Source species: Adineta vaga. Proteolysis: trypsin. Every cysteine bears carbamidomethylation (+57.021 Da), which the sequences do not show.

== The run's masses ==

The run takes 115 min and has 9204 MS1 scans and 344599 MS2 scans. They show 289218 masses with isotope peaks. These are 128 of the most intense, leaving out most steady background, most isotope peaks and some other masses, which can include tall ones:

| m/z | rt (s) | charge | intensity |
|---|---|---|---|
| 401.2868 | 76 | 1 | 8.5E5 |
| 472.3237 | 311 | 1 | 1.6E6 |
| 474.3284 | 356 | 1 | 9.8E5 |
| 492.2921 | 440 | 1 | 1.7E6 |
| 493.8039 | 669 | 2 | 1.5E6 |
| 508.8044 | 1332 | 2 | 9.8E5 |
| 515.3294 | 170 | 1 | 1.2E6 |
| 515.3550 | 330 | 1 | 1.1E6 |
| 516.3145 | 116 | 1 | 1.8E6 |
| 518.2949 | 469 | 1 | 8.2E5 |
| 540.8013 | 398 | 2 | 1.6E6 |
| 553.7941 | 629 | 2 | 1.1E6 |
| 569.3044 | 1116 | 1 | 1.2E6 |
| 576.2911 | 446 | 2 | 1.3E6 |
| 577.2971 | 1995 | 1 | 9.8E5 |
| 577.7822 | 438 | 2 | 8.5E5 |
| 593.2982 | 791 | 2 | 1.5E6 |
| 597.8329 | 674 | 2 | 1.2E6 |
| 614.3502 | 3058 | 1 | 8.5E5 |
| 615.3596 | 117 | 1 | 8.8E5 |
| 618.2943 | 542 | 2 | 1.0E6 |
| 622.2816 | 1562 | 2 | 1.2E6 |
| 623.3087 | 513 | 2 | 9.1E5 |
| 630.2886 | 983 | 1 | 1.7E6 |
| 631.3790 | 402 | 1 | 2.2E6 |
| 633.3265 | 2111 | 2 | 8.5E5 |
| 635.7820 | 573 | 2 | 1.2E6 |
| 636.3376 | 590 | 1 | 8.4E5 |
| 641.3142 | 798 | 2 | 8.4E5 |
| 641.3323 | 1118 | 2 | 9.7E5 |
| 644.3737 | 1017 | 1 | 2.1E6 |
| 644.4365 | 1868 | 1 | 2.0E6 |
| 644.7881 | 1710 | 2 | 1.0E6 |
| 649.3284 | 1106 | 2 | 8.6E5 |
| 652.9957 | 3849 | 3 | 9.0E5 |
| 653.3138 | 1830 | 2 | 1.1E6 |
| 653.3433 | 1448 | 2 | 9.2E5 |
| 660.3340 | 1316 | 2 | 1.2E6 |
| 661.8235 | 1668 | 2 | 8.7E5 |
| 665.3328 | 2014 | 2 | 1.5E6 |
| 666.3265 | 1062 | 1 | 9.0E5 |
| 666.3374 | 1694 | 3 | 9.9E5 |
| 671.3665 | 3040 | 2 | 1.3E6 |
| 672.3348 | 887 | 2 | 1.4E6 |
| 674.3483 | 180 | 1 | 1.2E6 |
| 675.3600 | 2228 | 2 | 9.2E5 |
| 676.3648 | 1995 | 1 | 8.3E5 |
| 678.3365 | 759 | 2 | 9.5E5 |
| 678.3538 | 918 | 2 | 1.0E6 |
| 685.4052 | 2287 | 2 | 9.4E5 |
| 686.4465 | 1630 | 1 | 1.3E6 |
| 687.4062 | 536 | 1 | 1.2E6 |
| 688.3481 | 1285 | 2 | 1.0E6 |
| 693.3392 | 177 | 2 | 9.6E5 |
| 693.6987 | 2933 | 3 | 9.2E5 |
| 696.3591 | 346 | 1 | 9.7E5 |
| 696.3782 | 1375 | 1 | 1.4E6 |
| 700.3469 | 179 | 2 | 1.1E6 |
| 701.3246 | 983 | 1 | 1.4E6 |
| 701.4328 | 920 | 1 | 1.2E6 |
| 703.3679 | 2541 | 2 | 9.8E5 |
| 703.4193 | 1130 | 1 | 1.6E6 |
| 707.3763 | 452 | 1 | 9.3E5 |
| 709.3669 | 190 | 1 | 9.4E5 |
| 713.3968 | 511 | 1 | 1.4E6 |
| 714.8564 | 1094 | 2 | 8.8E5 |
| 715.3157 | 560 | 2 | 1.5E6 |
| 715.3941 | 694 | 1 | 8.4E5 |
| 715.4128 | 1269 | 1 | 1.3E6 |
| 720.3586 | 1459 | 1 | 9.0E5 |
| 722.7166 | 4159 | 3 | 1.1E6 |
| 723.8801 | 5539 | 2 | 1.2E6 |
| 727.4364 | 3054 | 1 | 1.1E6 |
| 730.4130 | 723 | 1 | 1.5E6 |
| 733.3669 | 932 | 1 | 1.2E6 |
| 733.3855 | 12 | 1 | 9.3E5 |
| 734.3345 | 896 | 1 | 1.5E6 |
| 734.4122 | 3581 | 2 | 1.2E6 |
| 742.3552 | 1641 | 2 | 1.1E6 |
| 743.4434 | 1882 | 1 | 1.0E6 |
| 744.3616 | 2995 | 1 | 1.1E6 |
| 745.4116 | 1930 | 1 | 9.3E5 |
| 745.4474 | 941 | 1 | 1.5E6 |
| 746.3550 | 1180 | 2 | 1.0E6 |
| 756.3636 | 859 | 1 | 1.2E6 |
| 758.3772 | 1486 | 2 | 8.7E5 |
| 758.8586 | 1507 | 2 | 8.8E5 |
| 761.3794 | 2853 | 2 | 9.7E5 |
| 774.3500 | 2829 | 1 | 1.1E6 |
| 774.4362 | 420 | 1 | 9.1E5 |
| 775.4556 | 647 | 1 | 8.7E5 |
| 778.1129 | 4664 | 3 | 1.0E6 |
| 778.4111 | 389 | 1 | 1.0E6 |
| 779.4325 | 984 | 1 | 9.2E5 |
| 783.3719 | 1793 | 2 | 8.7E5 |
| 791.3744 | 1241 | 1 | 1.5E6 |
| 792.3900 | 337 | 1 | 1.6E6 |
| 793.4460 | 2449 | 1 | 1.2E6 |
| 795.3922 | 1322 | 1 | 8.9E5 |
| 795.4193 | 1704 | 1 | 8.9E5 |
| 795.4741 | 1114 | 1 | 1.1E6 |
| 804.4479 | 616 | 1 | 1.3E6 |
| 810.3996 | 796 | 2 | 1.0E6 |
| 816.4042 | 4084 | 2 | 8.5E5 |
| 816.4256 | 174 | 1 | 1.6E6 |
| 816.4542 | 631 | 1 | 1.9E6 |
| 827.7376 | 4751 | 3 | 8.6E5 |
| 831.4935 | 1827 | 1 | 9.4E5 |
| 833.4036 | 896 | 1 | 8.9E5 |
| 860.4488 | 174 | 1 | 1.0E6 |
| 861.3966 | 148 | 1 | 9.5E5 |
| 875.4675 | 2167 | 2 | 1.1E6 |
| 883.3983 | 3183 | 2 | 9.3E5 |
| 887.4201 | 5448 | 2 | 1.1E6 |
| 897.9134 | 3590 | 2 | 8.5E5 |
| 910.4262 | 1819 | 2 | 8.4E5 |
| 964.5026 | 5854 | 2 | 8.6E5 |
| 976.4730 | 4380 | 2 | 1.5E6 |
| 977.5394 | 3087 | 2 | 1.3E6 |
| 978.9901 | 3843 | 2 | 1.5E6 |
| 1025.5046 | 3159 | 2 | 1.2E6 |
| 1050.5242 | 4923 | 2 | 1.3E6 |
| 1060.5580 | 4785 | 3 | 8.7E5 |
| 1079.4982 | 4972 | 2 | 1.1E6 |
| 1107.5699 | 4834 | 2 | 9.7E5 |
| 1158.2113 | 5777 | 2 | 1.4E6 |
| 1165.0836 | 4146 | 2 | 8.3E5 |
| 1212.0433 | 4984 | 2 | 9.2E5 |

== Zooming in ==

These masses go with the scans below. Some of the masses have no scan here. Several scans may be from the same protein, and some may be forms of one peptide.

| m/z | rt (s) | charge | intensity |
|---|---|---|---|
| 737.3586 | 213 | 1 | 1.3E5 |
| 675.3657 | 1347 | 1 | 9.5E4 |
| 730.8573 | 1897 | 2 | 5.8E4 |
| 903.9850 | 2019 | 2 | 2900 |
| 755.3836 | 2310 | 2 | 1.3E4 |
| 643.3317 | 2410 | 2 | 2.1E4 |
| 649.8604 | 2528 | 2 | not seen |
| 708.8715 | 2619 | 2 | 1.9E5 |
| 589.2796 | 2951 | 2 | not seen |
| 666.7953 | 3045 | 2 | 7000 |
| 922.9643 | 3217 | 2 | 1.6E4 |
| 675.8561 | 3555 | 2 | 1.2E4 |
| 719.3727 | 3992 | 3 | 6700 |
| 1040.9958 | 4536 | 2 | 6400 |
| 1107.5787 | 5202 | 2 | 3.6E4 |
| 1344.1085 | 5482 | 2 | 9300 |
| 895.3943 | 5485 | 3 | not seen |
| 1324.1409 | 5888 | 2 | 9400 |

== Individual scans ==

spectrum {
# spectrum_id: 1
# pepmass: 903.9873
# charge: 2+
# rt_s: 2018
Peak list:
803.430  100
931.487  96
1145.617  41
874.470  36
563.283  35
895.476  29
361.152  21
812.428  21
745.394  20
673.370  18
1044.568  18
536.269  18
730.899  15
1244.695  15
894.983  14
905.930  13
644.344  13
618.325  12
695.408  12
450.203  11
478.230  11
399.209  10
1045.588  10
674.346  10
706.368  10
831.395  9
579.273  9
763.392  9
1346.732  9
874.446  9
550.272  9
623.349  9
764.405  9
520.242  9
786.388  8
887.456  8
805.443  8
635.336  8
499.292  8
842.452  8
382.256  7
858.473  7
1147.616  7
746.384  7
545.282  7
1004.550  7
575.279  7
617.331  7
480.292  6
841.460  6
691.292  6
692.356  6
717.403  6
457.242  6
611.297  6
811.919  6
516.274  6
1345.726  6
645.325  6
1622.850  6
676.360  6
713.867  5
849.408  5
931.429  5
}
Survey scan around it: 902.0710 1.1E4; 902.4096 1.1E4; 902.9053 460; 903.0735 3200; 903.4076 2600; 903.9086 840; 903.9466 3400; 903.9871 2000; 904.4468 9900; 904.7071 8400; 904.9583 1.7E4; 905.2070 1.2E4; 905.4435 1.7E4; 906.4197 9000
Fragment matches:
399.21 → y3 +HSR
536.27 → y4 +H
635.34 → y5 +V
706.37 → y6 +A
803.43 → y7 +P
874.47 → y8 +A
931.49 → y9 +G
1044.57 → y10 +L
1145.62 → y11 +T
1244.70 → y12 +V
1345.73 → y13 +T
673.37 → y13(2+)
1622.85 → y15 +YN
811.92 → y15(2+)
563.28 → b5
763.39 → b7 +VT
1004.55 → b10 +LGA
617.33 → y5-H2O
786.39 → y7-NH3
457.24 → y9-H2O(2+)
545.28 → b5-H2O
644.34 → b6-H2O
645.33 → b6-NH3
745.39 → b7-H2O
746.38 → b7-NH3
858.47 → b8-H2O
764.41 → b15-H2O(2+)
894.98 → precursor-H2O(2+)
895.48 → precursor-NH3(2+)
478.23 → YNTV internal
1346.73 → y13 M+1
ID: AIYNTVTLGAPAVHHSR (0.99)
Protein: Translocon-associated protein subunit alpha (EDS130_LOCUS19122, A0A814MWF7, Adineta ricciae)

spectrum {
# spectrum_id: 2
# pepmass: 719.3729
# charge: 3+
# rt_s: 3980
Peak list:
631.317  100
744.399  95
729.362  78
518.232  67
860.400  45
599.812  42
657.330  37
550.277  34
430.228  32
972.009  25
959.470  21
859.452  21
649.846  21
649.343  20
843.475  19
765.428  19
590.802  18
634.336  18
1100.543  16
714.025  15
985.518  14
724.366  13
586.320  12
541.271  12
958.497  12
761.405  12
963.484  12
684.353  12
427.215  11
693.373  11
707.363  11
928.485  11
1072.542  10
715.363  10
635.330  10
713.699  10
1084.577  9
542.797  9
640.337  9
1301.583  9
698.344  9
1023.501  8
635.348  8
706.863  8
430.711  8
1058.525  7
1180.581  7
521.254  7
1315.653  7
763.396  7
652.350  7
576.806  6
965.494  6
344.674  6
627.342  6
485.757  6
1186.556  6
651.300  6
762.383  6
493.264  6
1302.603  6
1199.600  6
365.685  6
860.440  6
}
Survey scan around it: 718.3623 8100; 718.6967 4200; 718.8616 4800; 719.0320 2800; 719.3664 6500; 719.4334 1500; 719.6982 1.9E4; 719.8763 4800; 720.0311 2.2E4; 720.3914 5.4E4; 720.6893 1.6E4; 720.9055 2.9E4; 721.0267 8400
Fragment matches:
518.23 → y4
631.32 → y5 +I
744.40 → y6 +L
843.48 → y7 +V
958.50 → y8 +D
1072.54 → y9 +N
972.01 → y17(2+)
1084.58 → b10
542.80 → b10(2+)
599.81 → b11(2+) +N
657.33 → b12(2+) +D
706.86 → b13(2+) +V
763.40 → b14(2+) +L
963.48 → y17-NH3(2+)
590.80 → b11-H2O(2+)
698.34 → b13-NH3(2+)
713.70 → precursor-NH3(3+)
707.36 → b13(2+) M+1
ID: NVASLH(ox)IYGINDVLINNDR (0.30); or other (0.70)
Protein: Serine hydrolase domain-containing protein (EDS130_LOCUS26622, A0A814Y3Z2, Adineta ricciae), if the peptide is right

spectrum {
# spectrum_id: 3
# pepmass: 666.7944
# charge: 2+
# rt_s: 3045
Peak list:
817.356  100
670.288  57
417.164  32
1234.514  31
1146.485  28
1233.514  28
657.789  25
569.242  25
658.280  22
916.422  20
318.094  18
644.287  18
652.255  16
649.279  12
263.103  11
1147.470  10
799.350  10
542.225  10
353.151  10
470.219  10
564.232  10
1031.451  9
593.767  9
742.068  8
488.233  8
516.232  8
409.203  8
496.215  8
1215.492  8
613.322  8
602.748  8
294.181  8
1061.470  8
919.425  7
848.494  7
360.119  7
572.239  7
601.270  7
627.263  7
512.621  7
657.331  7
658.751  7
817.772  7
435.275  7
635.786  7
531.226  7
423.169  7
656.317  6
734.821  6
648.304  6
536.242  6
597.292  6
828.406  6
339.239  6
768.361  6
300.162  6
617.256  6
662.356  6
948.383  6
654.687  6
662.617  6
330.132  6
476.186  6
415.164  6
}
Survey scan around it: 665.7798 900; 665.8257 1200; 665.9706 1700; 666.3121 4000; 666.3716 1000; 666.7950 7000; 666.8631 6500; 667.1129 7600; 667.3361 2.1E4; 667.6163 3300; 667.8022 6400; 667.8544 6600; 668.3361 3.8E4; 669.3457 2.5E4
Fragment matches:
294.18 → y2 +FK
409.20 → y3 +D
569.24 → y4 +C
670.29 → y5 +T
817.36 → y6 +F
916.42 → y7 +V
1031.45 → y8 +D
1146.49 → y9 +D
1233.51 → y10 +S
617.26 → y10(2+)
417.16 → b4
516.23 → b5 +V
799.35 → y6-H2O
1215.49 → y10-H2O
488.23 → a5
657.79 → precursor-H2O(2+)
658.28 → precursor-NH3(2+)
263.10 → DF internal
318.09 → SDD internal
330.13 → DDV internal
1234.51 → y10 M+1
ID: VSDDVFTCDFK (0.99)
Protein: Tubby C-terminal domain-containing protein (BJG266_LOCUS21331, A0A815A7P7, Adineta steineri)

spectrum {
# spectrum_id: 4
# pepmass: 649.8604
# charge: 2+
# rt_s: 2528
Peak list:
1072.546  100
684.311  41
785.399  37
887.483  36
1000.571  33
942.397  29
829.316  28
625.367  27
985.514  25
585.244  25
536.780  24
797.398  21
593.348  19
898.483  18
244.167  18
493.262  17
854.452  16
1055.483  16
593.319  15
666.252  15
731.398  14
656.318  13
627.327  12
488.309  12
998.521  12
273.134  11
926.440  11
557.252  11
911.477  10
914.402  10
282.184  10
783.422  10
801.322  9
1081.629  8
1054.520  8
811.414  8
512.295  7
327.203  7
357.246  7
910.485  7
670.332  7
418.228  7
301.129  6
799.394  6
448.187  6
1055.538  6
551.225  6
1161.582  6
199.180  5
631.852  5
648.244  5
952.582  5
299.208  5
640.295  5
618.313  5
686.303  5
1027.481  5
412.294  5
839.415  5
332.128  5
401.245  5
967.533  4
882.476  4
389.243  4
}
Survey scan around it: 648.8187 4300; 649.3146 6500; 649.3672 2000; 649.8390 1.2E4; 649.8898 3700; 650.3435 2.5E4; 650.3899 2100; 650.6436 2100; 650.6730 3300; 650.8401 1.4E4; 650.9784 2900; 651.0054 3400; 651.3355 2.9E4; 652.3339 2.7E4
Fragment matches:
389.24 → y3 +LEK
488.31 → y4 +V
625.37 → y5 +H
785.40 → y6 +C
985.51 → y8 +TV
493.26 → y8(2+)
1072.55 → y9 +S
536.78 → y9(2+)
593.32 → y10(2+) +I
811.41 → b7
910.49 → b8 +V
199.18 → a2
783.42 → a7
448.19 → STVC internal
ID: LISTVCHVLEK (0.99)
Protein: a variant or close relative of Serine hydrolase domain-containing protein (EDS130_LOCUS26622, A0A814Y3Z2, Adineta ricciae)

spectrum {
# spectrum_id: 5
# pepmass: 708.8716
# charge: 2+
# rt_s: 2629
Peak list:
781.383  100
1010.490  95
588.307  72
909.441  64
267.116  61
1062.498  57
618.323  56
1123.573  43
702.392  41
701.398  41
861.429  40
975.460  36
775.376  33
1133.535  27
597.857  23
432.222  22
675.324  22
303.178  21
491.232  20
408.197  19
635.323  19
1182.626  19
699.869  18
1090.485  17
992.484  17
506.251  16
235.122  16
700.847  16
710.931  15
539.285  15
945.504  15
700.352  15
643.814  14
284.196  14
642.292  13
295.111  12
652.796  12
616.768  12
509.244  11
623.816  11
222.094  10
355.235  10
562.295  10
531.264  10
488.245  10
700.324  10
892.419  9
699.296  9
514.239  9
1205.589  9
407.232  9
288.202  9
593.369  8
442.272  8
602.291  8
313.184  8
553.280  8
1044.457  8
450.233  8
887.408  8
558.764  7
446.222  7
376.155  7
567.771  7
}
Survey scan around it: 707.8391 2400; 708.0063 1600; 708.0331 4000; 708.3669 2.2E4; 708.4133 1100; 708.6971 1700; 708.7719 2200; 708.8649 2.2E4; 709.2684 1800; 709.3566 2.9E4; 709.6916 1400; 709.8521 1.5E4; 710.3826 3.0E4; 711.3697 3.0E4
Fragment matches: nothing assigned
ID: unknown

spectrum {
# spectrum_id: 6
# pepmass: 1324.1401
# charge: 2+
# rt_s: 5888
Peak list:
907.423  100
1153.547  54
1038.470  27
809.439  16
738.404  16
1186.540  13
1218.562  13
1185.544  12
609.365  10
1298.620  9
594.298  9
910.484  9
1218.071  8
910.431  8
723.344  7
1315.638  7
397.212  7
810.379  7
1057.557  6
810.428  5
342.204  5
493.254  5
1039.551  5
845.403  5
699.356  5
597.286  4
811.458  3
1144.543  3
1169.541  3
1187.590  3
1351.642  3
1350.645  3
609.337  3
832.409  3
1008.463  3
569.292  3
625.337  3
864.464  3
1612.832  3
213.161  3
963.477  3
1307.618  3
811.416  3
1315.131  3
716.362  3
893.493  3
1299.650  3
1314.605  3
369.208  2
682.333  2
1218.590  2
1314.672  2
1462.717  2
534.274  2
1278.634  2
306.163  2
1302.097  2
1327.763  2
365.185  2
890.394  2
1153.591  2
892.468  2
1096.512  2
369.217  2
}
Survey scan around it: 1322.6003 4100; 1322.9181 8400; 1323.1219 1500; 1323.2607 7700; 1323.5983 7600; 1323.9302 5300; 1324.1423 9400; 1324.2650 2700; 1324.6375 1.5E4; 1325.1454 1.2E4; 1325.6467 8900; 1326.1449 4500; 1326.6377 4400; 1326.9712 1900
Fragment matches:
493.25 → y4
594.30 → y5 +T
723.34 → y6 +E
810.38 → y7 +S
907.42 → y8 +P
1038.47 → y9 +M
1185.54 → y10 +F
1298.62 → y11 +L
1153.55 → y20(2+)
1218.07 → y21(2+) +E
213.16 → b2 +VL
342.20 → b3 +E
609.37 → b6 +PGL
738.40 → b7 +E
809.44 → b8 +A
910.48 → b9 +T
1057.56 → b10 +F
890.39 → y8-NH3
1096.51 → y19-NH3(2+)
1144.54 → y20-H2O(2+)
892.47 → b9-H2O
1039.55 → b10-H2O
1315.13 → precursor-H2O(2+)
1315.64 → precursor-NH3(2+)
397.21 → LEPG internal
569.29 → PGLEAT internal
1186.54 → y10 M+1
1218.56 → y21(2+) M+1
ID: VLEPGLEATFEYLFMPSETFNGR (0.99)
Protein: Translocon-associated protein subunit alpha (EDS130_LOCUS19122, A0A814MWF7, Adineta ricciae)

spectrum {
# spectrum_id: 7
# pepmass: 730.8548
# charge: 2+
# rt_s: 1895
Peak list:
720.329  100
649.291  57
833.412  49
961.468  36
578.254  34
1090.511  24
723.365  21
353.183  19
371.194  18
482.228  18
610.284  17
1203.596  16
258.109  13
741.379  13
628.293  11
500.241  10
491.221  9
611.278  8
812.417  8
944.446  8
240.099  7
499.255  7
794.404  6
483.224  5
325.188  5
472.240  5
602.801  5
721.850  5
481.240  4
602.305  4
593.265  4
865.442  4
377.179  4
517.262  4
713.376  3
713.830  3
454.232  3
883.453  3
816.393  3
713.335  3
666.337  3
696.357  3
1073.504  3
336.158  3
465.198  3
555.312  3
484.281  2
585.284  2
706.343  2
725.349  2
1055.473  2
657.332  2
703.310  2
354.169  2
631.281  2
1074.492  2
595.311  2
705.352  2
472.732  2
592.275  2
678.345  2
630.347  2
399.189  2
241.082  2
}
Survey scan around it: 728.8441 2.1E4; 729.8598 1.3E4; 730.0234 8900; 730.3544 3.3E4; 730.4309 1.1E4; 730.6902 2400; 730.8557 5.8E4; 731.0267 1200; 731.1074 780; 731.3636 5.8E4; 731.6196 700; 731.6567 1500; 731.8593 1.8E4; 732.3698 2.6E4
Fragment matches:
649.29 → y5
720.33 → y6 +A
833.41 → y7 +I
961.47 → y8 +Q
481.24 → y8(2+)
1203.60 → y10 +EI
602.31 → y10(2+)
258.11 → b2 +QE
500.24 → b4 +EI
628.29 → b5 +Q
741.38 → b6 +I
812.42 → b7 +A
631.28 → y5-H2O
703.31 → y6-NH3
816.39 → y7-NH3
944.45 → y8-NH3
472.24 → y8-H2O(2+)
472.73 → y8-NH3(2+)
240.10 → b2-H2O
241.08 → b2-NH3
482.23 → b4-H2O
610.28 → b5-H2O
611.28 → b5-NH3
723.37 → b6-H2O
794.40 → b7-H2O
713.38 → a6
721.85 → precursor-H2O(2+)
353.18 → EIQ-H2O internal
371.19 → EIQ internal
602.80 → y10(2+) M+1
ID: QEEIQIADDMLR (0.50); or QEIEQAIDDMLR (0.10); or other (0.40)

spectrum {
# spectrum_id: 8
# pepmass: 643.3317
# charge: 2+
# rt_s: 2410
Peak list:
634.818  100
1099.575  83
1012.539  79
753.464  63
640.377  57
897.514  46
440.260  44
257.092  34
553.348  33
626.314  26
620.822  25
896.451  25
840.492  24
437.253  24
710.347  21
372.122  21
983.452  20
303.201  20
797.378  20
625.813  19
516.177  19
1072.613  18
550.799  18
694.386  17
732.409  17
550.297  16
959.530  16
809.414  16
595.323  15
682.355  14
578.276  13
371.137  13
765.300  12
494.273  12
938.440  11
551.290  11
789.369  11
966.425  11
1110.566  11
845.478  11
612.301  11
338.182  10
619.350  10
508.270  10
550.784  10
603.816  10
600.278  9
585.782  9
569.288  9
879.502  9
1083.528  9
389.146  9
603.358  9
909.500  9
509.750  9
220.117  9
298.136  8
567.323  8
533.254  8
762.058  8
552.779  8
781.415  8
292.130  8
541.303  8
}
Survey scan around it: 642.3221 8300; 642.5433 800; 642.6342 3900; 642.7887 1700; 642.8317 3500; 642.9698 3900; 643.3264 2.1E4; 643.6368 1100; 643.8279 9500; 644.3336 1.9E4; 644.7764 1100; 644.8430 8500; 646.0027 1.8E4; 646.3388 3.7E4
Fragment matches:
303.20 → y3 +VGK
440.26 → y4 +H
553.35 → y5 +L
640.38 → y6 +S
753.46 → y7 +L
840.49 → y8 +S
897.51 → y9 +G
1012.54 → y10 +D
1099.58 → y11 +S
550.30 → y11(2+)
389.15 → b3 +WSD
983.45 → b9
879.50 → y9-H2O
371.14 → b3-H2O
634.82 → precursor-NH3(2+)
338.18 → SLH internal
437.25 → SLHV internal
550.80 → y11(2+) M+1
ID: WSDGSLSLHVGK (0.99)
Protein: RNA polymerase-associated protein LEO1 (OKA104_LOCUS25122, A0A819IWX3, Adineta steineri)

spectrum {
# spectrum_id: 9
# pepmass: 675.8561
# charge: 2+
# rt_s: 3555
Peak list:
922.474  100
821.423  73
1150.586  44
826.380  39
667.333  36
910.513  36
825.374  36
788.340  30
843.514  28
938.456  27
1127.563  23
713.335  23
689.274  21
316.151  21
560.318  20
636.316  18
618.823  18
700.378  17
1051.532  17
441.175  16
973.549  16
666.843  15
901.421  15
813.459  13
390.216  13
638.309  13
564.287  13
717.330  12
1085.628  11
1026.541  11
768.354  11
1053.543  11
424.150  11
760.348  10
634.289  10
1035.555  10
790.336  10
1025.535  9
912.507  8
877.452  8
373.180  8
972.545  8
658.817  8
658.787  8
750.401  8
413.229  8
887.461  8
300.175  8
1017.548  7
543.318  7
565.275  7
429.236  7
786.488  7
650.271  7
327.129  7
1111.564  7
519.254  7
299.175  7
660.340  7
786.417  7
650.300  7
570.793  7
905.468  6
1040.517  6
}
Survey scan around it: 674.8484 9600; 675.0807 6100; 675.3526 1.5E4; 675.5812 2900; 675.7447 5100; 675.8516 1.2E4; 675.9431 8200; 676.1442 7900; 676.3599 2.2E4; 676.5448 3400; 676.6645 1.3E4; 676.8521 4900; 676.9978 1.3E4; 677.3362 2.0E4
Fragment matches:
390.22 → y3 +SQR
560.32 → y5 +GI
821.42 → y7 +FN
922.47 → y8 +T
1035.56 → y9 +L
1150.59 → y10 +D
316.15 → b3 +SID
429.24 → b4 +L
373.18 → y3-NH3
1017.55 → y9-H2O
666.84 → precursor-H2O(2+)
667.33 → precursor-NH3(2+)
ID: SIDLTFNGISQR (0.99)
Protein: Serine hydrolase domain-containing protein (EDS130_LOCUS26622, A0A814Y3Z2, Adineta ricciae)

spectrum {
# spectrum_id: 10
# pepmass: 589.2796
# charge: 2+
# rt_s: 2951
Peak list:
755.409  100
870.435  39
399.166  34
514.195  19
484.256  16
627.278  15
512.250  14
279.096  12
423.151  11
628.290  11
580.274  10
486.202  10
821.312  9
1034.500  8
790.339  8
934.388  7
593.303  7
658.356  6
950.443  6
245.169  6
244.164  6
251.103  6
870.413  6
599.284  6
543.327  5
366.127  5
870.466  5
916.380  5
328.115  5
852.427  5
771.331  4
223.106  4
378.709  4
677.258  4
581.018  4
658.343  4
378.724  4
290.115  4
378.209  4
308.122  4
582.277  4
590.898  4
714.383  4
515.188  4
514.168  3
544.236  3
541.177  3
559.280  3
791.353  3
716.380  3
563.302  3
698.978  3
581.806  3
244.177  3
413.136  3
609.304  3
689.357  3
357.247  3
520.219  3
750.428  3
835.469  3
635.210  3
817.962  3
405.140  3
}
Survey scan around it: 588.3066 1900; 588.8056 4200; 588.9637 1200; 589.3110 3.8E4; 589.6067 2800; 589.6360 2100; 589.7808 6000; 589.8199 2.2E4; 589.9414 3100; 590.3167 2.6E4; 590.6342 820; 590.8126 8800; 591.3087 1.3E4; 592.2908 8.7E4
Fragment matches:
244.16 → y2 +PK
357.25 → y3 +I
543.33 → y4 +W
658.36 → y5 +D
755.41 → y6 +P
378.21 → y6(2+)
870.44 → y7 +D
308.12 → b3 +GSY
423.15 → b4 +D
821.31 → b7 +PDW
934.39 → b8 +I
852.43 → y7-H2O
290.12 → b3-H2O
405.14 → b4-H2O
916.38 → b8-H2O
580.27 → precursor-H2O(2+)
223.11 → SY-CO internal
251.10 → SY internal
279.10 → YD internal
328.12 → DPD internal
366.13 → SYD internal
399.17 → PDW internal
512.25 → PDWI internal
514.20 → DPDW internal
609.30 → PDWIP internal
ID: GSYDPDWIPK (0.99)
Protein: Translocon-associated protein subunit alpha (EDS130_LOCUS19122, A0A814MWF7, Adineta ricciae)

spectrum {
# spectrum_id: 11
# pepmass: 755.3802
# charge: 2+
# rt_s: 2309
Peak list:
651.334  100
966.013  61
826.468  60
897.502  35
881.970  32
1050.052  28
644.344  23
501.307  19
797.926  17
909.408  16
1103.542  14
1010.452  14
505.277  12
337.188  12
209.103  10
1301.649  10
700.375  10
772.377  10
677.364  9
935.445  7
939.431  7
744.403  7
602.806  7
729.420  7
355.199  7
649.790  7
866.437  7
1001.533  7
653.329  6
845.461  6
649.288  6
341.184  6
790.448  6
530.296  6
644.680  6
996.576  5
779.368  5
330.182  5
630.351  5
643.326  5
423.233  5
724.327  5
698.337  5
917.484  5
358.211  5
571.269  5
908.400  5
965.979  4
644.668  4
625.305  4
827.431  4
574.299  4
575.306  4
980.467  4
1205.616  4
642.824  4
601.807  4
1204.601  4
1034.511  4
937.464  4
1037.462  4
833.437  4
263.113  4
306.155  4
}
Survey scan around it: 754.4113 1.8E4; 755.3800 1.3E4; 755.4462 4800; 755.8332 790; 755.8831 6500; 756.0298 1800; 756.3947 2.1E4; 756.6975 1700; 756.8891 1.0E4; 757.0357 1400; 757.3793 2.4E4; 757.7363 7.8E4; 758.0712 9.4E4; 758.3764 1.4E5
Fragment matches: nothing assigned
ID: unidentified

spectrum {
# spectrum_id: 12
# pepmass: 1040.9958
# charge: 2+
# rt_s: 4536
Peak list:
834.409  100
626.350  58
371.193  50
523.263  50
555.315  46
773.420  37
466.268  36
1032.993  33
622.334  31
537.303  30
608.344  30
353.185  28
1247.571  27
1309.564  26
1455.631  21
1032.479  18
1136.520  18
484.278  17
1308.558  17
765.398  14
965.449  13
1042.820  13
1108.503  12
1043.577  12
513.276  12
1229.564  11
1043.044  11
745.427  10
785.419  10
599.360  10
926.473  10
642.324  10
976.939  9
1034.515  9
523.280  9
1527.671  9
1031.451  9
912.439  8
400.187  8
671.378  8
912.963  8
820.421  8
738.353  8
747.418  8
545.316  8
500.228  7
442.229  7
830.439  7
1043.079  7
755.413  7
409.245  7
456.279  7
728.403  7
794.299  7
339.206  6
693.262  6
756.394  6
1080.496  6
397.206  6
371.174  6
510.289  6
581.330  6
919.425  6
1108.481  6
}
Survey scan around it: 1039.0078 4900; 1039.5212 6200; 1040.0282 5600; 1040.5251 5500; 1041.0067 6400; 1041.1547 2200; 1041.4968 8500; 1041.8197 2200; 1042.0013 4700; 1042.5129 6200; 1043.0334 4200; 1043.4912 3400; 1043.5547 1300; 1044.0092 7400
Fragment matches:
523.26 → y4
622.33 → y5 +V
834.41 → y7 +PD
965.45 → y8 +M
1136.52 → y10 +GN
1308.56 → y12 +GD
1455.63 → y13 +F
912.44 → y17(2+)
371.19 → b3 +EQL
484.28 → b4 +L
555.32 → b5 +A
626.35 → b6 +A
773.42 → b7 +F
830.44 → b8 +G
1247.57 → b12
353.19 → b3-H2O
466.27 → b4-H2O
537.30 → b5-H2O
608.34 → b6-H2O
755.41 → b7-H2O
756.39 → b7-NH3
1229.56 → b12-H2O
456.28 → a4
745.43 → a7
1032.48 → precursor-NH3(2+)
1309.56 → y12 M+1
ID: EQLLAAFGDGNMPDVGYQR (0.99)
Protein: a variant or close relative of Serine hydrolase domain-containing protein (EDS130_LOCUS26622, A0A814Y3Z2, Adineta ricciae)

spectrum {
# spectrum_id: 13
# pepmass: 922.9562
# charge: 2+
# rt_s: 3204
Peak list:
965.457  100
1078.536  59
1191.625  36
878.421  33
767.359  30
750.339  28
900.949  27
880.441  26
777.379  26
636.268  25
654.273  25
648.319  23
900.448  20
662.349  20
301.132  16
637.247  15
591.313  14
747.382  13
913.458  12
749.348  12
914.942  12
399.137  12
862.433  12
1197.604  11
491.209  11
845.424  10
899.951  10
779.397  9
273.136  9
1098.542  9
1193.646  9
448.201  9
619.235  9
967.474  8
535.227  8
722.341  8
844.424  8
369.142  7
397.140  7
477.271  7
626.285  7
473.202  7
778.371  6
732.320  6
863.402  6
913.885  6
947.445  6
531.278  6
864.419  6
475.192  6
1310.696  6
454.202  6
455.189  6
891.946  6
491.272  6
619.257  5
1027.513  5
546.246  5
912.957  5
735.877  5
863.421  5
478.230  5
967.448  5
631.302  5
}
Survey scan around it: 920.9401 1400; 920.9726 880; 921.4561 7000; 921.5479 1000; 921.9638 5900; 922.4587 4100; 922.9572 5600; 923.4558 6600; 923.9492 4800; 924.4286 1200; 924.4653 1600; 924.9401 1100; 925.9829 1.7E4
Fragment matches:
591.31 → y5
662.35 → y6 +A
777.38 → y7 +D
878.42 → y8 +T
965.46 → y9 +S
1078.54 → y10 +I
1191.63 → y11 +L
491.21 → b5
654.27 → b6 +Y
767.36 → b7 +L
880.44 → b8 +I
967.47 → b9 +S
947.45 → y9-H2O
473.20 → b5-H2O
636.27 → b6-H2O
637.25 → b6-NH3
749.35 → b7-H2O
750.34 → b7-NH3
862.43 → b8-H2O
863.42 → b8-NH3
477.27 → YLIS internal
478.23 → SNYL internal
ID: STTSNYLISTDATDLSR (0.99)
Protein: Tubby C-terminal domain-containing protein (BJG266_LOCUS21331, A0A815A7P7, Adineta steineri)
Probable second peptide in the scan: HYFSIVATSTNFGATTK [z=2] - b2 301.13, b3 448.20, b4 535.23, b5 648.32, b6 747.38, y10 1027.51, y11 1098.54, y12 1197.60, y13 1310.70

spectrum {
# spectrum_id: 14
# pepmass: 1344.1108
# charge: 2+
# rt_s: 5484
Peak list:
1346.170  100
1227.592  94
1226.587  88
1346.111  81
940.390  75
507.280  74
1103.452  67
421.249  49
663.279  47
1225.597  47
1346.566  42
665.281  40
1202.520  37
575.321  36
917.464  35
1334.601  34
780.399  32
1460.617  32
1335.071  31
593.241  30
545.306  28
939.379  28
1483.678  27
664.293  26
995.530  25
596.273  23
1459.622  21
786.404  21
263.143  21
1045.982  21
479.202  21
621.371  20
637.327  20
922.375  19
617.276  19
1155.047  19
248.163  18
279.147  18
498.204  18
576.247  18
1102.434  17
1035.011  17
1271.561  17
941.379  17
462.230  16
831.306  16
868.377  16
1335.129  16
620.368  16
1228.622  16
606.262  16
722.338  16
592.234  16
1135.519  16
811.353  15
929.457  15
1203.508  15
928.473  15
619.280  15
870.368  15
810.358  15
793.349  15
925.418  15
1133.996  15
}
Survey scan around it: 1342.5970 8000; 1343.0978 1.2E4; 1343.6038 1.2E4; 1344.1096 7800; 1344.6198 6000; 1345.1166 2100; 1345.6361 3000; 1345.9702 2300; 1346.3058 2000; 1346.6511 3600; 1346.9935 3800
Fragment matches:
248.16 → y2 +TK
507.28 → y5 +STA
620.37 → y6 +L
780.40 → y7 +C
592.23 → b4
663.28 → b5 +A
1346.57 → b10
593.24 → b4 M+1
621.37 → y6 M+1
ID: WFEEAYEYLDEPNAFCLSTATK selected as M+3 (0.70); or other (0.30)
Protein: pyridoxal 5'-phosphate synthase (EDS130_LOCUS17470, A0A813TNX0, Adineta ricciae), if the peptide is right

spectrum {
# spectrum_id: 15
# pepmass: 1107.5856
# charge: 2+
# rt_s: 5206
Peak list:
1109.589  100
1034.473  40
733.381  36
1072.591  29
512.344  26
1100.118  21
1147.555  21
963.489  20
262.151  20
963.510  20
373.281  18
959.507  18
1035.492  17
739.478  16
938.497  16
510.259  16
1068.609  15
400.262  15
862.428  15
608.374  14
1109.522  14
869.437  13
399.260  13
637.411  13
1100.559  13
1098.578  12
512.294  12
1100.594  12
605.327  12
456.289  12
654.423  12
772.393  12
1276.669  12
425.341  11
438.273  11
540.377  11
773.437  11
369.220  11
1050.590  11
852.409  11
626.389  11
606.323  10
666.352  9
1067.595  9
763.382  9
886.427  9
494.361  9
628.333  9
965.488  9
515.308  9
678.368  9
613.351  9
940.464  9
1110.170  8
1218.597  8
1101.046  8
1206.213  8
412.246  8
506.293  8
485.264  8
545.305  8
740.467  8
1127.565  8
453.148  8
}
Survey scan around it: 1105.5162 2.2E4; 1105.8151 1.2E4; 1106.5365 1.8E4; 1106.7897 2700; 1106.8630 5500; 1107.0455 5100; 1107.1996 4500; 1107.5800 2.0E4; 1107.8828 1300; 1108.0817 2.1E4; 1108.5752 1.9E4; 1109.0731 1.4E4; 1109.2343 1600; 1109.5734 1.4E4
Fragment matches:
262.15 → y2 +SR
605.33 → y5 +TEI
733.38 → y7 +GA
862.43 → y8 +E
1034.47 → y10 +GD
1147.56 → y11 +L
399.26 → b4
512.34 → b5 +L
626.39 → b7 +GG
739.48 → b8 +L
1067.60 → b11 +DNV
608.37 → b7-H2O
1050.59 → b11-NH3
1098.58 → precursor-H2O(2+)
ID: ATILLGGLDNVLGDEGATEISR (0.90)
Protein: Serine hydrolase domain-containing protein (EDS130_LOCUS26622, A0A814Y3Z2, Adineta ricciae)

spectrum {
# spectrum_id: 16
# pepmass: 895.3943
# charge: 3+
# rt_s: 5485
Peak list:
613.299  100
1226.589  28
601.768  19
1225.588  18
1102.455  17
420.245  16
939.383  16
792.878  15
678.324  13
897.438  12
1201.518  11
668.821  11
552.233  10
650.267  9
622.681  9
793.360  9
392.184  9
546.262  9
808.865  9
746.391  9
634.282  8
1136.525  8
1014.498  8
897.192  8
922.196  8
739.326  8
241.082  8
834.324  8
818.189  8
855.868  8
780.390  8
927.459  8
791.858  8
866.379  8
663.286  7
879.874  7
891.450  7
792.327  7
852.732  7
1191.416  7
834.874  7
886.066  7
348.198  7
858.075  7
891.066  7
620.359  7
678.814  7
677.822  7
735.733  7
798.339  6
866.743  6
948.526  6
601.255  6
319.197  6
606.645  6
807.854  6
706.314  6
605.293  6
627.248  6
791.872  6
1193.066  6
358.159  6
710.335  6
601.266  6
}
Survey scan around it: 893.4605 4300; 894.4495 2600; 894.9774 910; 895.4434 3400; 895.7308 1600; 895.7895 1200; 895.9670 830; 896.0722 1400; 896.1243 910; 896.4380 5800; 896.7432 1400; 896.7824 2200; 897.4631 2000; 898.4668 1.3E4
Fragment matches:
319.20 → y3 +ATK
420.25 → y4 +T
620.36 → y6 +LS
780.39 → y7 +C
927.46 → y8 +F
605.29 → y11(2+) +PNA
ID: WFEEAYEYLDEPNAFCLSTATK (0.90)
Protein: pyridoxal 5'-phosphate synthase (EDS130_LOCUS17470, A0A813TNX0, Adineta ricciae)

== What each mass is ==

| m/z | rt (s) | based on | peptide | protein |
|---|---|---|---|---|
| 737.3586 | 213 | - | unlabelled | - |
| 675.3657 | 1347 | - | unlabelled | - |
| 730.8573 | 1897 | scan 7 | QEEIQIADDMLR (uncertain) | - |
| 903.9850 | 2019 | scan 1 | AIYNTVTLGAPAVHHSR | Translocon-associated protein subunit alpha (A0A814MWF7) |
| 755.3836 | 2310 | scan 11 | unlabelled | - |
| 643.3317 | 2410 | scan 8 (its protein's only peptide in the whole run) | WSDGSLSLHVGK | RNA polymerase-associated protein LEO1 (A0A819IWX3) (rests on one peptide) |
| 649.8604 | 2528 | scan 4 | LISTVCHVLEK | a variant or close relative of Serine hydrolase domain-containing protein (A0A814Y3Z2) |
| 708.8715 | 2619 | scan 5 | unlabelled | - |
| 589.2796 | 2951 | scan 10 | GSYDPDWIPK | Translocon-associated protein subunit alpha (A0A814MWF7) |
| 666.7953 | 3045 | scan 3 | VSDDVFTCDFK | Tubby C-terminal domain-containing protein (A0A815A7P7) |
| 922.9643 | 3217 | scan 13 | STTSNYLISTDATDLSR | Tubby C-terminal domain-containing protein (A0A815A7P7) |
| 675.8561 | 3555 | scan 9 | SIDLTFNGISQR | Serine hydrolase domain-containing protein (A0A814Y3Z2) |
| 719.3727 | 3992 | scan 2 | NVASLH(ox)IYGINDVLINNDR (only a guess) | Serine hydrolase domain-containing protein (A0A814Y3Z2), if the peptide is right |
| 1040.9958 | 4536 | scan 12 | EQLLAAFGDGNMPDVGYQR | a variant or close relative of Serine hydrolase domain-containing protein (A0A814Y3Z2) |
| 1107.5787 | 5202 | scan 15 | ATILLGGLDNVLGDEGATEISR | Serine hydrolase domain-containing protein (A0A814Y3Z2) |
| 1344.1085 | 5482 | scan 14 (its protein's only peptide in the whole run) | WFEEAYEYLDEPNAFCLSTATK selected as M+3 (uncertain) | pyridoxal 5'-phosphate synthase (A0A813TNX0), if the peptide is right (rests on one peptide) |
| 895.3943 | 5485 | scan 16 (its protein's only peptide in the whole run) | WFEEAYEYLDEPNAFCLSTATK | pyridoxal 5'-phosphate synthase (A0A813TNX0) (rests on one peptide) |
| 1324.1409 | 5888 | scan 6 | VLEPGLEATFEYLFMPSETFNGR | Translocon-associated protein subunit alpha (A0A814MWF7) |

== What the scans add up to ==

- Scans 1, 6 and 10: 3 peptides of Translocon-associated protein subunit alpha (EDS130_LOCUS19122, A0A814MWF7, Adineta ricciae). These scans cover residues 157-179, 266-275 and 514-530 of its 768 residues.
- Scans 3 and 13: 2 peptides of Tubby C-terminal domain-containing protein (BJG266_LOCUS21331, A0A815A7P7, Adineta steineri). These scans cover residues 283-299 and 445-455 of its 526 residues.
- Scans 4, 9, 12 and 15: 4 peptides of Serine hydrolase domain-containing protein (EDS130_LOCUS26622, A0A814Y3Z2, Adineta ricciae) or of its close relatives. Scan 2 may belong here too.